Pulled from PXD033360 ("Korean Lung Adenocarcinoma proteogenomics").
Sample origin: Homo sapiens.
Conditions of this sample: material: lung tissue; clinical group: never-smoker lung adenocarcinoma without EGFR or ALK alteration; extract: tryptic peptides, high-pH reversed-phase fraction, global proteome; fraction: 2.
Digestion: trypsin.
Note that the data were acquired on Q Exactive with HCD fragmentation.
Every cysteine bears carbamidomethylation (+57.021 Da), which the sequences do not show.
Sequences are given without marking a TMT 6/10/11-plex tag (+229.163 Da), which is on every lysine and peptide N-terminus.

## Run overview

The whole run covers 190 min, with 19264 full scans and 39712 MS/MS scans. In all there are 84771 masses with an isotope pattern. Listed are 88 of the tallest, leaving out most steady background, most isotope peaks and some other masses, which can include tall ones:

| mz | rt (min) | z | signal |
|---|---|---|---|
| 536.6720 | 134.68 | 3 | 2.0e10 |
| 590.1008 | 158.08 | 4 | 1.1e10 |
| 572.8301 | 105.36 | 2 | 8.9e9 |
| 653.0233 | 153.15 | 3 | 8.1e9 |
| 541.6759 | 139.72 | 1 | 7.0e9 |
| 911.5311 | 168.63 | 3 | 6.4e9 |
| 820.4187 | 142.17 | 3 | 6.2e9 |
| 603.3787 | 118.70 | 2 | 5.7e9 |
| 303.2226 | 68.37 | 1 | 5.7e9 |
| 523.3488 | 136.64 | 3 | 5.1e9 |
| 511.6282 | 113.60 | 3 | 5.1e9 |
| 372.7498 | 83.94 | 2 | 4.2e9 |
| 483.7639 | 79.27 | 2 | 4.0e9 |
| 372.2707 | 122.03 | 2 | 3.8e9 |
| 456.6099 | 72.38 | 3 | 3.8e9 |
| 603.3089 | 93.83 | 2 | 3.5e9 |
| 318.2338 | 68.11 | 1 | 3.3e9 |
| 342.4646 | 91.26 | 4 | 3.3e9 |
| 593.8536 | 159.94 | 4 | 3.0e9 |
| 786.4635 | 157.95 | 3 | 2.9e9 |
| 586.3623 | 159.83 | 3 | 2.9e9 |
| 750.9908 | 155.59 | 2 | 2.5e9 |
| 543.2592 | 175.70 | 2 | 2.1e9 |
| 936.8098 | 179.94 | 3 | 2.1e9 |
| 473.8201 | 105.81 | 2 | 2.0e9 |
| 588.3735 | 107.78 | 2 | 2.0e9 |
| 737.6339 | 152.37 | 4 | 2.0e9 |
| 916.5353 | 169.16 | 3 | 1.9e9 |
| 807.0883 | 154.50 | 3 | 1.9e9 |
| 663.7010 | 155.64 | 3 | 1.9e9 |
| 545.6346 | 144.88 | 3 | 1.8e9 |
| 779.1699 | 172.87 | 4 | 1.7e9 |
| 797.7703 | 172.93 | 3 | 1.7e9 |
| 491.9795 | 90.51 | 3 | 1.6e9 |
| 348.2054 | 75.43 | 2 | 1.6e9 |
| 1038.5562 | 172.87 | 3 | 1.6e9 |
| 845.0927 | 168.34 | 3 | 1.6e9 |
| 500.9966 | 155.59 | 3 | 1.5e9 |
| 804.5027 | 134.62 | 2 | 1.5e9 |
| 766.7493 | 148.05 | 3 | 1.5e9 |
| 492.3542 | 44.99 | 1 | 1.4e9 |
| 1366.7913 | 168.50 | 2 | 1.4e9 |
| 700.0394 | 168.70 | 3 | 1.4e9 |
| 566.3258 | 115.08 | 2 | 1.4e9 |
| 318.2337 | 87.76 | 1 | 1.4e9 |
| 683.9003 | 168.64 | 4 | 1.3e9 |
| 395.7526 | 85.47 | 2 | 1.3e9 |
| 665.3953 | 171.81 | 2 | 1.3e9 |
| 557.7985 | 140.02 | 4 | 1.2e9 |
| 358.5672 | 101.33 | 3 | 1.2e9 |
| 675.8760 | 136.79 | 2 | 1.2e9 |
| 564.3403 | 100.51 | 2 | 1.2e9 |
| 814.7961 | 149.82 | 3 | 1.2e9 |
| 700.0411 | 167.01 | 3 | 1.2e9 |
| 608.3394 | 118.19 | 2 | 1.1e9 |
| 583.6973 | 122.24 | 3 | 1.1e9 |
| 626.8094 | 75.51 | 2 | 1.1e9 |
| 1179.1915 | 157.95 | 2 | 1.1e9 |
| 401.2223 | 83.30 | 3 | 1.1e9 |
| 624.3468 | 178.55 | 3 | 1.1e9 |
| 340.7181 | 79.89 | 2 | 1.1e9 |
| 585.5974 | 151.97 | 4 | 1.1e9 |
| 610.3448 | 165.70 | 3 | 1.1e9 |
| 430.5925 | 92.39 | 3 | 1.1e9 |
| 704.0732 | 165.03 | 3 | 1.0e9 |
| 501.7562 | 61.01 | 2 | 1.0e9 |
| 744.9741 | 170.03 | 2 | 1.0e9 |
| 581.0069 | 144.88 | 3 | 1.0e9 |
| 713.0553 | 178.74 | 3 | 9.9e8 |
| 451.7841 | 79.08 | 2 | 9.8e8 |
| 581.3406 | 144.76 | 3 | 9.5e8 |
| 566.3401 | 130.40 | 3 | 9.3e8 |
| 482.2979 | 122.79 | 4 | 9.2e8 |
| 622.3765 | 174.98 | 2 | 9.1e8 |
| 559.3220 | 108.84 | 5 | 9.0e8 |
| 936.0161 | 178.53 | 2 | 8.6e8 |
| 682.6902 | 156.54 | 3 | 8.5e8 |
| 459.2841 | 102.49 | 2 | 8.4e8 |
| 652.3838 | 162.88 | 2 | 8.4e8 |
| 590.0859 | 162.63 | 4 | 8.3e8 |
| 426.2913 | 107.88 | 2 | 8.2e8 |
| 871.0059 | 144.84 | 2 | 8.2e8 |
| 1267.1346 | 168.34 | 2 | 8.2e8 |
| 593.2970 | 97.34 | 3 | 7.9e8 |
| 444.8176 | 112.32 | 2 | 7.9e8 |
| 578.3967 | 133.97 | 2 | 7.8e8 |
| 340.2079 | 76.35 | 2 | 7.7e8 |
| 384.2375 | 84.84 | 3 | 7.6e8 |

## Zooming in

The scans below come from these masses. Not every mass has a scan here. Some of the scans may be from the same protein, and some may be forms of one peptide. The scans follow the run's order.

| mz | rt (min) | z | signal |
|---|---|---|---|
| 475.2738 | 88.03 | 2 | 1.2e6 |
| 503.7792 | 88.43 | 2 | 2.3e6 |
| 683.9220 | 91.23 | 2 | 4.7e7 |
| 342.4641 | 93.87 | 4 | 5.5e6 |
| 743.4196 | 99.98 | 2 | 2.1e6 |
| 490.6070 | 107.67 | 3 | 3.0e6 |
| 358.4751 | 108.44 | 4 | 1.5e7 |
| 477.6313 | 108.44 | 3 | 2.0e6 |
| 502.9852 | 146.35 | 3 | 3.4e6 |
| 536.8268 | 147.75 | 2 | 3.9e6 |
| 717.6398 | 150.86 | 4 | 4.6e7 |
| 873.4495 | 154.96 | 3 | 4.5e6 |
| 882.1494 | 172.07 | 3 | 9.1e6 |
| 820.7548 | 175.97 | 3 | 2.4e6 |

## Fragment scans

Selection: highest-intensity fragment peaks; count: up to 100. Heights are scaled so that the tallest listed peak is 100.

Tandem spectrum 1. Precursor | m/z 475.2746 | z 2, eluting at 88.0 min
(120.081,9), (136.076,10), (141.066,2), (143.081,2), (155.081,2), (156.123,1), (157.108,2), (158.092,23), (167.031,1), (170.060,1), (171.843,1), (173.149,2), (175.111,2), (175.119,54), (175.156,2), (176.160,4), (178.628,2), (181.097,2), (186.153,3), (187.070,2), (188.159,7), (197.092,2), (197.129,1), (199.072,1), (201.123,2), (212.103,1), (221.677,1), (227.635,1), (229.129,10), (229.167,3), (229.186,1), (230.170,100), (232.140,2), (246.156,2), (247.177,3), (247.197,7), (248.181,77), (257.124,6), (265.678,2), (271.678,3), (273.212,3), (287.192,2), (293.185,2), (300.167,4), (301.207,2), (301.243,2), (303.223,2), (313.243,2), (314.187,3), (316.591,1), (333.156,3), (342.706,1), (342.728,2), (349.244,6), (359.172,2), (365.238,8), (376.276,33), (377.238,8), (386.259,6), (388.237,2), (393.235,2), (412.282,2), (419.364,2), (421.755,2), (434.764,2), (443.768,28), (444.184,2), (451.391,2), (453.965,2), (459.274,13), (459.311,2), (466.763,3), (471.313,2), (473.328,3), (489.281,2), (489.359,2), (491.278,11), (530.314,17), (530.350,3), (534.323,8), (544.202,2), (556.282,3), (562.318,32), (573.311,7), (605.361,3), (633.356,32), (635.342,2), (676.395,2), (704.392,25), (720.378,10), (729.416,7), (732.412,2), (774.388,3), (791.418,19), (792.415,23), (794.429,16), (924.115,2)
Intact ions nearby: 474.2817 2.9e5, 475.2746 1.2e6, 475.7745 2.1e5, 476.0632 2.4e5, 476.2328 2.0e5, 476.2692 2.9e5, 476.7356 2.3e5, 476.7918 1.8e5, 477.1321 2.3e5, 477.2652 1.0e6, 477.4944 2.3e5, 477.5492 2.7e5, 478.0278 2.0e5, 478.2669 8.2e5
Peaks accounted for: 230.170 (intact tag), 175.119 (y1), 562.318 (b3), 633.356 (b4), 704.392 (b5), 158.092 (y1-NH3), 491.278 (b2), 229.129 (y2-NH3), 120.081 (Imm-F), 377.238 (b1), 534.323 (a3), 573.311 (y6), 257.124 (int(NAA)), 349.244 (a1), 300.167 (y3-NH3), 556.282 (y6-NH3), 605.361 (a4), 466.763 (precursor-NH3++), 676.395 (a5), 246.156 (y2), 157.108 (y1-H2O)
Likeliest peptide: FNAAAAR (0.98)
From: Lysine-specific demethylase 4B (KDM4B, O94953)

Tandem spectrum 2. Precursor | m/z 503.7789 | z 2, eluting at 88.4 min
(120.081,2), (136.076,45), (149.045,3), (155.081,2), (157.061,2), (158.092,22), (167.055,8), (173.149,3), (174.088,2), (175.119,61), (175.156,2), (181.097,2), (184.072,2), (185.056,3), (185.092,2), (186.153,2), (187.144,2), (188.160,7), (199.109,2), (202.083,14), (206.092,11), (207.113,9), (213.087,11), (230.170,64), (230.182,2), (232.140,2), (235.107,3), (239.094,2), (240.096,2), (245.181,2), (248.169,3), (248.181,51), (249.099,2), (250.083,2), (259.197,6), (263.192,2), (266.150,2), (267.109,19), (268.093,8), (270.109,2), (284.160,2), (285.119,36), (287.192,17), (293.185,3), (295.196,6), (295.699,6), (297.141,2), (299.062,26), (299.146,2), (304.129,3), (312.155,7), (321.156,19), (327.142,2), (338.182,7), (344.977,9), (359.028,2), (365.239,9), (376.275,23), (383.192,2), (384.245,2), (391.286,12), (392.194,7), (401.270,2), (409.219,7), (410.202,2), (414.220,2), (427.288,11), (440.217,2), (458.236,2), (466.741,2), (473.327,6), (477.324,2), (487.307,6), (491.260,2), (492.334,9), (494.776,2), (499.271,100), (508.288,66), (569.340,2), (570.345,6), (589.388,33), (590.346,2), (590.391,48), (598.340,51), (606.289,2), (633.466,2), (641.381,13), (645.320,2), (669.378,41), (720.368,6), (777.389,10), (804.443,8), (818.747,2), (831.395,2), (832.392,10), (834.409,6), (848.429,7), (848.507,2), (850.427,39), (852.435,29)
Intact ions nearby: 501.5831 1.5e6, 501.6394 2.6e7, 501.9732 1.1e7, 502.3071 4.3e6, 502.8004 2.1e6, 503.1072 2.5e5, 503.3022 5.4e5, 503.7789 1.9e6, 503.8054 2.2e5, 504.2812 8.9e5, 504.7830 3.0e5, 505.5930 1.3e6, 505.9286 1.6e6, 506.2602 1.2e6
Peaks accounted for: 499.271 (b3), 508.288 (y4), 230.170 (intact tag), 175.119 (y1), 598.340 (b4), 136.076 (Imm-Y), 669.378 (b5), 158.092 (y1-NH3), 321.156 (y2-NH3), 287.192 (b1), 641.381 (a5), 213.087 (int(PD)), 207.113 (int(AY-CO)), 338.182 (y2), 392.194 (y3-NH3), 409.219 (y3), 312.155 (int(PDV)), 259.197 (a1), 720.368 (y6), 570.345 (a4), 235.107 (int(AY)), 494.776 (precursor-H2O++), 491.260 (y4-NH3), 383.192 (int(PDVA)), 606.289 (y5-NH3), 185.092 (int(PD-CO)), 384.245 (b2)
Likeliest peptide: GPDVAYR (0.99)
From: Collagen alpha-1(V) chain (COL5A1, P20908)

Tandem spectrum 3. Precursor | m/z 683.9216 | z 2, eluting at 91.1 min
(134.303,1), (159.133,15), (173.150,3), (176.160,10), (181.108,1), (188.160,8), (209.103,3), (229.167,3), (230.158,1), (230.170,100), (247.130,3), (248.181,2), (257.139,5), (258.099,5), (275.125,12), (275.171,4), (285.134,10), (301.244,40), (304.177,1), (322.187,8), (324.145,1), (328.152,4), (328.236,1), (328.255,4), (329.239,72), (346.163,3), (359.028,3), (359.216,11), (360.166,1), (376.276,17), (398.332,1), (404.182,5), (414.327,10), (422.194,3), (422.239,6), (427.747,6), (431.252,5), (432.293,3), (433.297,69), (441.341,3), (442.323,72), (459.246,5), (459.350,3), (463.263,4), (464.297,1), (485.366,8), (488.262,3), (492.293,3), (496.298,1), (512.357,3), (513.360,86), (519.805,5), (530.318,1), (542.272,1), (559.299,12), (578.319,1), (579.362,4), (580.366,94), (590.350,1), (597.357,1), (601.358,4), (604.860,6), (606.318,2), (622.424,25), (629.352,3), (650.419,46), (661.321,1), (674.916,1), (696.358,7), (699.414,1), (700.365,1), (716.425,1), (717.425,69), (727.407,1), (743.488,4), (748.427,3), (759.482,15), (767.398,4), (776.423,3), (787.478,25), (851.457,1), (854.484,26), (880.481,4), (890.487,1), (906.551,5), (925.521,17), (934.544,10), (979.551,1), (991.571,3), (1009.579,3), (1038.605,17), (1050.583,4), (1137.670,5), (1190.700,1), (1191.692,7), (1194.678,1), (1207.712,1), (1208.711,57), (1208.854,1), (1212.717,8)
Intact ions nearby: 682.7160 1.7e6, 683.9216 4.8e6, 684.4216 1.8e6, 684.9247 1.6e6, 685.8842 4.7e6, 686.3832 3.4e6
Peaks accounted for: 230.170 (intact tag), 580.366 (y3), 433.297 (y2), 717.425 (y4), 650.419 (b4), 787.478 (b5), 622.424 (a4), 376.276 (y1), 759.482 (a5), 359.216 (y4++), 934.544 (b6), 906.551 (a6), 991.571 (b7), 699.414 (y4-H2O), 674.916 (precursor-H2O++)
Likeliest peptide: AHVLHFGK (0.70)
From: Mini-chromosome maintenance complex-binding protein (MCMBP, Q9BTE3), if the peptide is right

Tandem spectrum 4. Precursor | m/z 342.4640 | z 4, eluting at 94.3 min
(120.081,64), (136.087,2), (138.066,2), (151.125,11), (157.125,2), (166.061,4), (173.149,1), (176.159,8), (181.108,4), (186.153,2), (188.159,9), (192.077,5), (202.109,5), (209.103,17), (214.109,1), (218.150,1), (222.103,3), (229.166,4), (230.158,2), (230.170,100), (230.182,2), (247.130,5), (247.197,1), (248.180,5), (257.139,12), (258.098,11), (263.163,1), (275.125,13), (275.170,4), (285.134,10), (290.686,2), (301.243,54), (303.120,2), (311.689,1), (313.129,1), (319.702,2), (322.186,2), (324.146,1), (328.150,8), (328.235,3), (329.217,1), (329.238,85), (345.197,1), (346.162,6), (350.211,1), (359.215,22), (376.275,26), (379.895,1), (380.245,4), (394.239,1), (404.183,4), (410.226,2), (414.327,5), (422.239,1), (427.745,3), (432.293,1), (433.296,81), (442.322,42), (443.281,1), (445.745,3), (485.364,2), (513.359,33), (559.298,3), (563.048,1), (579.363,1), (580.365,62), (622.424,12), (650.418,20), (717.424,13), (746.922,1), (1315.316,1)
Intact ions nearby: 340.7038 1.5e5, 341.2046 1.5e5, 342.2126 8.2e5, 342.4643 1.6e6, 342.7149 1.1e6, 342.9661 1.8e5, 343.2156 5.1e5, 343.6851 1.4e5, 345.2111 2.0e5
Peaks accounted for: 230.170 (intact tag), 433.296 (y2), 120.081 (Imm-F), 580.365 (y3), 376.275 (y1), 359.215 (y4++), 650.418 (b4), 717.424 (y4), 622.424 (a4), 290.686 (y3++), 263.163 (b5+++), 394.239 (b5++)
Likeliest peptide: AHVLHFGK (0.90)
From: Mini-chromosome maintenance complex-binding protein (MCMBP, Q9BTE3)

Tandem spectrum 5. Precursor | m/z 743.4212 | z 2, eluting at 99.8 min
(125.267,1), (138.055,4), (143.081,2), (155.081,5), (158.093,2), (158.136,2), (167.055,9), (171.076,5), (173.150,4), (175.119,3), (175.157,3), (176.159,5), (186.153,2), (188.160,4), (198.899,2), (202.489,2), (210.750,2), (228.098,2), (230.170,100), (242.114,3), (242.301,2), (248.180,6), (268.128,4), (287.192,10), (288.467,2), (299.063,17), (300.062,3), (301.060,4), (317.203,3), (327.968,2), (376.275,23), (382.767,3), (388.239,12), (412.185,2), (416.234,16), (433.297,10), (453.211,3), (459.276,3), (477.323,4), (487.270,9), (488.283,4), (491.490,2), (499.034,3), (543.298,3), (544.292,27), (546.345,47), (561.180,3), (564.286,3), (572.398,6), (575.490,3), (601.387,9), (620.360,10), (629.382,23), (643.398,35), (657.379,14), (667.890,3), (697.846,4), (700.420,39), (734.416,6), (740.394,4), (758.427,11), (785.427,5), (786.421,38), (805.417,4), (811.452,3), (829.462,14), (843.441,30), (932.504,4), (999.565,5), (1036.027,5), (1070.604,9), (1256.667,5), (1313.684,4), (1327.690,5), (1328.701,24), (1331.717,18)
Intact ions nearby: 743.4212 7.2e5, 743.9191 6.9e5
Peaks accounted for: 230.170 (intact tag), 546.345 (y3), 700.420 (y5), 786.421 (b6), 643.398 (y4), 843.441 (b7), 544.292 (b4), 629.382 (a5), 376.275 (y1), 416.234 (b2), 829.462 (y6), 657.379 (b5), 388.239 (a2), 758.427 (a6), 433.297 (y2), 287.192 (b1), 487.270 (b3), 1070.604 (y9), 734.416 (precursor-H2O++), 155.081 (int(GP)), 999.565 (y8), 171.076 (int(P(ox)G)), 268.128 (int(GPP(ox))), 811.452 (y6-H2O), 459.276 (a3), 143.081 (int(P(ox)G-CO))
Likeliest peptide: GEAGLEGPP(ox)GK (0.75)
From: Collagen alpha-1(V) chain (COL5A1, P20908), if the peptide is right

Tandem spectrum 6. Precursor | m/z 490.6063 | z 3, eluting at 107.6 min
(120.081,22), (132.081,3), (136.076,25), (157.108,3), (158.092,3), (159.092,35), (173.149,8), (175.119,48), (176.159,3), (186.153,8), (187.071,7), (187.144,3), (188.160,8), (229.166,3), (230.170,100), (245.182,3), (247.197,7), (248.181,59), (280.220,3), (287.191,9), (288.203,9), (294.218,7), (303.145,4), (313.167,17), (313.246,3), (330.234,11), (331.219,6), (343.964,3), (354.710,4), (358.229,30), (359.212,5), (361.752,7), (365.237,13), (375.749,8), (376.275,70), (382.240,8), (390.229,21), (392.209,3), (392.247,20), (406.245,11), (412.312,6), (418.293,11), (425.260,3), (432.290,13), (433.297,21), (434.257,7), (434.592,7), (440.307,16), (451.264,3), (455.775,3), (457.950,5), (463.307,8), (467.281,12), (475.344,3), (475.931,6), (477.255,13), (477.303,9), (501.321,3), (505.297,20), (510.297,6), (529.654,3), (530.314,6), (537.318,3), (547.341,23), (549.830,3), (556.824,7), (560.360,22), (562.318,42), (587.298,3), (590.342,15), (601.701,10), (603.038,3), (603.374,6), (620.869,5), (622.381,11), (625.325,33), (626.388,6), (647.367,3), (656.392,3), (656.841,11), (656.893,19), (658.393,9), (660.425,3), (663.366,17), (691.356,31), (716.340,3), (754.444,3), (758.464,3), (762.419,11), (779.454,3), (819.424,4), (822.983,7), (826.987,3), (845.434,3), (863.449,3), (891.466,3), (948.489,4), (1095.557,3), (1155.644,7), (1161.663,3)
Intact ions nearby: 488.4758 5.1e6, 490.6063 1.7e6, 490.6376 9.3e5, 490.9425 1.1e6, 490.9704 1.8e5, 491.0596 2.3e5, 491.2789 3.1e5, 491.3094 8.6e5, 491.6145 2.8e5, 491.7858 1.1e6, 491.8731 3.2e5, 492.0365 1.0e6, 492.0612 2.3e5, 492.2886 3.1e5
Peaks accounted for: 230.170 (intact tag), 175.119 (y1), 562.318 (b4), 691.356 (b5), 358.229 (b2), 136.076 (Imm-Y), 120.081 (Imm-F), 390.229 (y6++), 505.297 (b3), 663.366 (a5), 590.342 (y4-NH3), 477.255 (y3-NH3), 330.234 (a2), 762.419 (y6-NH3), 287.191 (b1), 477.303 (a3), 331.219 (y2), 354.710 (y5++), 948.489 (y8-NH3), 158.092 (y1-NH3), 779.454 (y6), 863.449 (b7), 1095.557 (y9-NH3), 157.108 (y1-H2O), 845.434 (b7-H2O), 891.466 (y7-NH3)
Likeliest peptide: GAFGEATLYRR (0.99)
From: Serine/threonine-protein kinase Nek9 (NEK9, Q8TD19)

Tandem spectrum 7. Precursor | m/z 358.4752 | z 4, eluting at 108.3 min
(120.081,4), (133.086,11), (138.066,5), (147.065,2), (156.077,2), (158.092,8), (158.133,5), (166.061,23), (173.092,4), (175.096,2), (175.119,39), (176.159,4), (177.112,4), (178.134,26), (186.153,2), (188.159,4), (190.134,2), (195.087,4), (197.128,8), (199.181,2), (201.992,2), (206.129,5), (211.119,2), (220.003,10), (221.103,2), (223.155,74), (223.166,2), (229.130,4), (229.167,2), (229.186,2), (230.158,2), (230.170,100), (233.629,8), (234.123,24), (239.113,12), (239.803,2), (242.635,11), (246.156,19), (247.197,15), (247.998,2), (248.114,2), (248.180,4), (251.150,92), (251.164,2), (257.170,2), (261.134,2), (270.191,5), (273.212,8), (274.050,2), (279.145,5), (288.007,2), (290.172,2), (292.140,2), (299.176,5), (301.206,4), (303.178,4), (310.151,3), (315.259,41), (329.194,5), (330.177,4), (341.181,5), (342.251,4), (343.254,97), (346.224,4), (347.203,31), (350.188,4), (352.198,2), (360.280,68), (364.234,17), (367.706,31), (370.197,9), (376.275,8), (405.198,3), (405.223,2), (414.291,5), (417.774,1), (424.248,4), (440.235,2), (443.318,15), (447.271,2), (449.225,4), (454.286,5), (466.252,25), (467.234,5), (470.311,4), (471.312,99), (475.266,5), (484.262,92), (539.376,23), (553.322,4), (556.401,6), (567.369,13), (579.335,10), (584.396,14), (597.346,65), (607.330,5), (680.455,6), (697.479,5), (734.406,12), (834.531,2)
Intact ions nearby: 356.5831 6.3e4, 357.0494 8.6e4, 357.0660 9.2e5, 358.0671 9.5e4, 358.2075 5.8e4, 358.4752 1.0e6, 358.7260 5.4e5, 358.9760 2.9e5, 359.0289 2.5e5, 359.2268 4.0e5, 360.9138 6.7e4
Peaks accounted for: 230.170 (intact tag), 471.312 (b2), 343.254 (b1), 251.150 (int(LH)), 484.262 (y4), 223.155 (int(LH-CO)), 597.346 (y5), 315.259 (a1), 175.119 (y1), 347.203 (y3), 367.706 (y6++), 466.252 (y4-H2O), 234.123 (y4-NH3++), 246.156 (y2), 364.234 (int(ILH)), 443.318 (a2), 584.396 (b3), 567.369 (b3-NH3), 239.113 (int(HT)), 734.406 (y6), 242.635 (y4++), 579.335 (y5-H2O), 233.629 (y4-H2O++), 158.092 (y1-NH3), 556.401 (a3), 680.455 (b4-NH3), 467.234 (y4-NH3), 697.479 (b4), 299.176 (y5++), 454.286 (b2-NH3), 329.194 (y3-H2O), 424.248 (y7++), 229.130 (y2-NH3), 330.177 (y3-NH3), 173.092 (int(TA)), 310.151 (int(HTA)), 352.198 (int(IHT)), 211.119 (int(HT-CO)), 290.172 (y5-H2O++), 221.103 (int(HT-H2O)), 292.140 (int(HTA-H2O)), 834.531 (b5), 417.774 (b5++)
Likeliest peptide: LQILHIHTAR (0.99)
From: Vesicle-fusing ATPase (NSF, P46459)

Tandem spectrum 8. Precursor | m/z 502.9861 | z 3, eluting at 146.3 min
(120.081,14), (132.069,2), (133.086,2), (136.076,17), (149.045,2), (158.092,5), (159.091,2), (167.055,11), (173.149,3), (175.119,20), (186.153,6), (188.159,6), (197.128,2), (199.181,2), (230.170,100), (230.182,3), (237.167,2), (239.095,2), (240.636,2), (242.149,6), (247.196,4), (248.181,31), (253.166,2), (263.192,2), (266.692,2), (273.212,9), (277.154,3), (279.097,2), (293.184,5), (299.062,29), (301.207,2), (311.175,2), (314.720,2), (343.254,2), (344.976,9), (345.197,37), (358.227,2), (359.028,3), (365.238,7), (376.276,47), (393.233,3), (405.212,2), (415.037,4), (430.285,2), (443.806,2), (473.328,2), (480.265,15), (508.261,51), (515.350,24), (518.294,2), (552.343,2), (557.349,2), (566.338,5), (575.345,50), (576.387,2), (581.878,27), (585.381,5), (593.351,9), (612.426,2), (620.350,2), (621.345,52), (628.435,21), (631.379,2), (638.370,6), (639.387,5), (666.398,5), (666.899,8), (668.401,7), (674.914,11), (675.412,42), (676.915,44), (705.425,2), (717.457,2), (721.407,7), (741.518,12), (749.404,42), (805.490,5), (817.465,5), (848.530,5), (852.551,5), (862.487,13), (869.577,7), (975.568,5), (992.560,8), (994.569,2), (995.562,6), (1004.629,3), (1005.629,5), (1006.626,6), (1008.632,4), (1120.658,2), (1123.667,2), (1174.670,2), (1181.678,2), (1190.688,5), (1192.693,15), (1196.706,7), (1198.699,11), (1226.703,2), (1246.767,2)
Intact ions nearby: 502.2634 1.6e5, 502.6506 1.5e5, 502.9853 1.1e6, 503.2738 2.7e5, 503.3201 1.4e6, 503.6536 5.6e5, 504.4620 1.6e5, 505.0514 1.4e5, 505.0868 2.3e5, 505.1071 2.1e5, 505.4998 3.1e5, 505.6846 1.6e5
Peaks accounted for: 230.170 (intact tag), 621.345 (b3), 508.261 (b2), 376.276 (y1), 749.404 (b4), 345.197 (b1), 581.878 (y7++), 515.350 (y2-NH3), 628.435 (y3-NH3), 136.076 (Imm-Y), 480.265 (a2), 862.487 (b5), 741.518 (y4-NH3), 593.351 (a3), 721.407 (a4), 869.577 (y5-NH3), 975.568 (b6), 566.338 (b7++), 443.806 (y5++), 405.212 (int(YLQ)), 314.720 (y3-NH3++), 518.294 (int(YLQL)), 266.692 (y2++)
Likeliest peptide: DYLQLLRK (0.99)
From: SLC35A4 upstream open reading frame protein (SLC35A4, L0R6Q1)

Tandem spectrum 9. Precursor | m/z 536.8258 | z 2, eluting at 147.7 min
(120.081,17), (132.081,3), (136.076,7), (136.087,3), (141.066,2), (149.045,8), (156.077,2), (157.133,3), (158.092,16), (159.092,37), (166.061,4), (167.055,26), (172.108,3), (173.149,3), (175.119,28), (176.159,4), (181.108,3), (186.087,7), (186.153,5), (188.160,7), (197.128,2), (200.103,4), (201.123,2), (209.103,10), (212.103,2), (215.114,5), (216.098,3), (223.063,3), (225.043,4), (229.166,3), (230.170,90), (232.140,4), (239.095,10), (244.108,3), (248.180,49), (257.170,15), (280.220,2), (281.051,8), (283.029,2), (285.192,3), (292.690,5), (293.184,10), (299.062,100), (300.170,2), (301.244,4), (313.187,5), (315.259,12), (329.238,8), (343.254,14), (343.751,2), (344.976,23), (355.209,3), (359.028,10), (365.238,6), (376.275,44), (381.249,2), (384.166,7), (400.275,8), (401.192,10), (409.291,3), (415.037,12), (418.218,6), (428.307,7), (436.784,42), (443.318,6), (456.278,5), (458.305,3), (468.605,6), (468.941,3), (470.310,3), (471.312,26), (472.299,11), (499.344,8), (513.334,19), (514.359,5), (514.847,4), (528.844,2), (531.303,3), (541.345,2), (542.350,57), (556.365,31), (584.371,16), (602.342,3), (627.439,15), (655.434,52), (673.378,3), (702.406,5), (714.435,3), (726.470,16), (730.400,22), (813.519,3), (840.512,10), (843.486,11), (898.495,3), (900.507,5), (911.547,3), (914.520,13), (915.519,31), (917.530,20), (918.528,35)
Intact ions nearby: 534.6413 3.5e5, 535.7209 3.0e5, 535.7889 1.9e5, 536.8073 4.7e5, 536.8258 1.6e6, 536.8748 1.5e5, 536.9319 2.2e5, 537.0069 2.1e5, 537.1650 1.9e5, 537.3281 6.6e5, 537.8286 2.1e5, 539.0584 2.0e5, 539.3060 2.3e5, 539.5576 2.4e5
Peaks accounted for: 230.170 (intact tag), 542.350 (b4), 655.434 (b5), 159.092 (Imm-W), 175.119 (y1), 471.312 (b3), 730.400 (y7), 158.092 (y1-NH3), 627.439 (a5), 343.254 (b1), 315.259 (a1), 401.192 (y3-NH3), 400.275 (b2), 443.318 (a3), 418.218 (y3), 215.114 (y2-NH3), 313.187 (int(GAAL)), 232.140 (y2), 200.103 (int(GAA)), 602.342 (y5), 531.303 (y4), 673.378 (y6)
Likeliest peptide: LGAALWGR (0.99)
From: Protein tyrosine phosphatase receptor type C-associated protein (PTPRCAP, Q14761)

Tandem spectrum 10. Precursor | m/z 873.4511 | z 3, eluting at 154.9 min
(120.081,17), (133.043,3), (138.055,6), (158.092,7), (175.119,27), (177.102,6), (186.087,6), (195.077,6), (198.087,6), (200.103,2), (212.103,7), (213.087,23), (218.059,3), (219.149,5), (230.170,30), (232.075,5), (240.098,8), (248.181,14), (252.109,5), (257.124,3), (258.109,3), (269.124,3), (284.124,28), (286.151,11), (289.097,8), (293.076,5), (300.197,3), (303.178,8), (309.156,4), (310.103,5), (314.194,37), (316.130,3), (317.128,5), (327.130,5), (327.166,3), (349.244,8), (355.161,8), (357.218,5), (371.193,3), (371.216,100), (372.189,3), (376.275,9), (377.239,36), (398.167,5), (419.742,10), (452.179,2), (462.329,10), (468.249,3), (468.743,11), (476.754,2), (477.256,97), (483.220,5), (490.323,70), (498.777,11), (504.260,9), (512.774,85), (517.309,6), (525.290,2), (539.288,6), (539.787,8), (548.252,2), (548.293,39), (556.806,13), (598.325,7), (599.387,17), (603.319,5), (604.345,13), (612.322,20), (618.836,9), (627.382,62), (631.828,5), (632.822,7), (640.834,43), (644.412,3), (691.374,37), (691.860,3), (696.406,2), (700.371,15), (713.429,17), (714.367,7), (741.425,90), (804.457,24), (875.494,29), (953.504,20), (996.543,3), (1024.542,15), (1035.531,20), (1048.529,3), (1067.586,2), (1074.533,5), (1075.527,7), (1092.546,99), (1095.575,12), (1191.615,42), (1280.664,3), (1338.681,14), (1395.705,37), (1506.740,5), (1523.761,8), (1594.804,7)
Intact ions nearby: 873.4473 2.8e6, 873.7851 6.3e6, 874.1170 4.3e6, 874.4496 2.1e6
Peaks accounted for: 371.216 (b4++), 1092.546 (y10), 477.256 (b6++), 741.425 (b4), 512.774 (b7++), 490.323 (b2), 627.382 (b3), 640.834 (b10++), 1191.615 (y11), 548.293 (b8++), 314.194 (b3++), 1395.705 (y13), 691.374 (y6), 377.239 (b1), 230.170 (intact tag), 875.494 (y8), 284.124 (int(PDA)), 175.119 (y1), 804.457 (y7), 213.087 (int(PD)), 1035.531 (y9), 612.322 (b9++), 953.504 (b6), 120.081 (Imm-F), 713.429 (a4), 599.387 (a3), 1024.542 (b7), 1338.681 (y12), 604.345 (y5), 1095.575 (b8), 468.743 (b6-NH3++), 286.151 (y2-NH3), 419.742 (b5++), 462.329 (a2), 504.260 (b7-NH3++), 303.178 (y2), 1523.761 (y14), 349.244 (a1), 355.161 (int(PDAA)), 289.097 (int(GCA)), 539.787 (b8-H2O++ isotope), 212.103 (int(NP)), 158.092 (y1-NH3), 714.367 (b11++), 1594.804 (y15), 1075.527 (y10-NH3), 539.288 (b8-H2O++), 186.087 (int(QG)), 517.309 (y4), 631.828 (b10-H2O++), 1506.740 (y14-NH3), 398.167 (int(NPDA)), 603.319 (b9-H2O++), 1074.533 (y10-H2O), 327.130 (int(NPD)), 317.128 (int(VGC)), 483.220 (int(PDAAQ)), 252.109 (int(HN)), 232.075 (int(CA)), 257.124 (int(AQG)), 1280.664 (b10), 218.059 (int(GC)), 996.543 (a7), 258.109 (int(DAA)), 468.249 (b6-H2O++), 133.043 (Imm-C(cam)), 1067.586 (a8), 200.103 (int(AQ))
Likeliest peptide: FLHNPDAAQGFVGCALSSTIQR (0.99)
From: Methanethiol oxidase (SELENBP1, Q13228)

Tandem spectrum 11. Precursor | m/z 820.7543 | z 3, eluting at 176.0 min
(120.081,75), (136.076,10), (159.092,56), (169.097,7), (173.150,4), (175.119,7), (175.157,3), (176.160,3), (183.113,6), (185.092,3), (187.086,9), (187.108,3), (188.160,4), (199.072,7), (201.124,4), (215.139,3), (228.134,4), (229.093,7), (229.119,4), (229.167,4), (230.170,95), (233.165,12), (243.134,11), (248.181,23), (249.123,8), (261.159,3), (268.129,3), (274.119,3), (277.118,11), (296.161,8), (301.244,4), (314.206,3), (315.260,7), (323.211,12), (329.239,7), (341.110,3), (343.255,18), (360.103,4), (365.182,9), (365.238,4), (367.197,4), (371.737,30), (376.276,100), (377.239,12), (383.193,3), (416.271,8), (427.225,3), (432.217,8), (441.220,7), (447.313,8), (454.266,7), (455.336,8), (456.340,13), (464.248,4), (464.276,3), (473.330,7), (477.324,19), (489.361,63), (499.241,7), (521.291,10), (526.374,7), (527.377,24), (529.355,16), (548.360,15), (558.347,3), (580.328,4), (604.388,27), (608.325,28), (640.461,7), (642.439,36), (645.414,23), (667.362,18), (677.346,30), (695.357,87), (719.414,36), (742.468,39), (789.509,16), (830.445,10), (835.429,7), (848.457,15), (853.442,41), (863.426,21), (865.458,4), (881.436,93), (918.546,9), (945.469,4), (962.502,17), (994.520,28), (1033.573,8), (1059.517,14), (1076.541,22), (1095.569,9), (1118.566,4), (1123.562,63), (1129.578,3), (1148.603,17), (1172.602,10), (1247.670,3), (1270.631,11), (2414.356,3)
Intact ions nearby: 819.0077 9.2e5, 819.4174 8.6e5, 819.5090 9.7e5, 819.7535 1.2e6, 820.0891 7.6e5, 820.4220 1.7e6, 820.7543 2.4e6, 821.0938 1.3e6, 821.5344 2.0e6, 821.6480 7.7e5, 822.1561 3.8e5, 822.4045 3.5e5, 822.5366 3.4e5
Peaks accounted for: 376.276 (y1), 230.170 (intact tag), 881.436 (b6), 695.357 (b5), 120.081 (Imm-F), 1123.562 (b8), 489.361 (y2), 159.092 (Imm-W), 853.442 (a6), 719.414 (y4), 677.346 (b5-H2O), 608.325 (b4), 994.520 (b7), 604.388 (y3), 1076.541 (y7), 863.426 (b6-H2O), 667.362 (a5), 962.502 (y6), 848.457 (y5), 1059.517 (y7-NH3), 233.165 (int(FL-CO)), 377.239 (b1), 277.118 (int(EF)), 1270.631 (b9), 243.134 (int(IE)), 830.445 (y5-H2O), 521.291 (b3), 1172.602 (y8-NH3), 1095.569 (a8), 249.123 (int(EF-CO)), 229.093 (int(NN)), 229.119 (int(DL)), 201.124 (int(DL-CO)), 945.469 (y6-NH3), 580.328 (a4), 228.134 (int(LN)), 360.103 (int(EDD)), 464.276 (b2), 274.119 (int(SW)), 261.159 (int(FL)), 215.139 (int(IE-CO))
Likeliest peptide: FSGSSWIEFLNNEDDLK selected as M+1 (0.99)
From: Kinetochore-associated protein 1 (KNTC1, P50748)

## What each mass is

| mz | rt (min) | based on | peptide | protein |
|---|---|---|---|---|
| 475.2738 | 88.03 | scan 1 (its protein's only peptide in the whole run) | FNAAAAR | KDM4B (rests on one peptide) |
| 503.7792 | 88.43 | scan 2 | GPDVAYR | COL5A1 |
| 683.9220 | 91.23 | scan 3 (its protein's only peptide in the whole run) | AHVLHFGK (uncertain) | MCMBP, if the peptide is right (rests on one peptide) |
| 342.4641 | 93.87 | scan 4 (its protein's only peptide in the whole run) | AHVLHFGK | MCMBP (rests on one peptide) |
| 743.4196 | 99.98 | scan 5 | GEAGLEGPP(ox)GK (uncertain) | COL5A1, if the peptide is right |
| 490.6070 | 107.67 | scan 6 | GAFGEATLYRR | NEK9 |
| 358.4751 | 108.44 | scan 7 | LQILHIHTAR | NSF |
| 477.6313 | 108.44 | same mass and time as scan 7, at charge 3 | LQILHIHTAR | NSF |
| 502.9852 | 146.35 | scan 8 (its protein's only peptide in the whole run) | DYLQLLRK | SLC35A4 (rests on one peptide) |
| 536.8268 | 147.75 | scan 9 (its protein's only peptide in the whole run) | LGAALWGR | PTPRCAP (rests on one peptide) |
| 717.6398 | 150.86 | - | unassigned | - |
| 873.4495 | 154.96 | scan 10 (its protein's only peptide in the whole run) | FLHNPDAAQGFVGCALSSTIQR | SELENBP1 (rests on one peptide) |
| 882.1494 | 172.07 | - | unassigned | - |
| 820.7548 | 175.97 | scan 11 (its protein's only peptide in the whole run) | FSGSSWIEFLNNEDDLK selected as M+1 | KNTC1 (rests on one peptide) |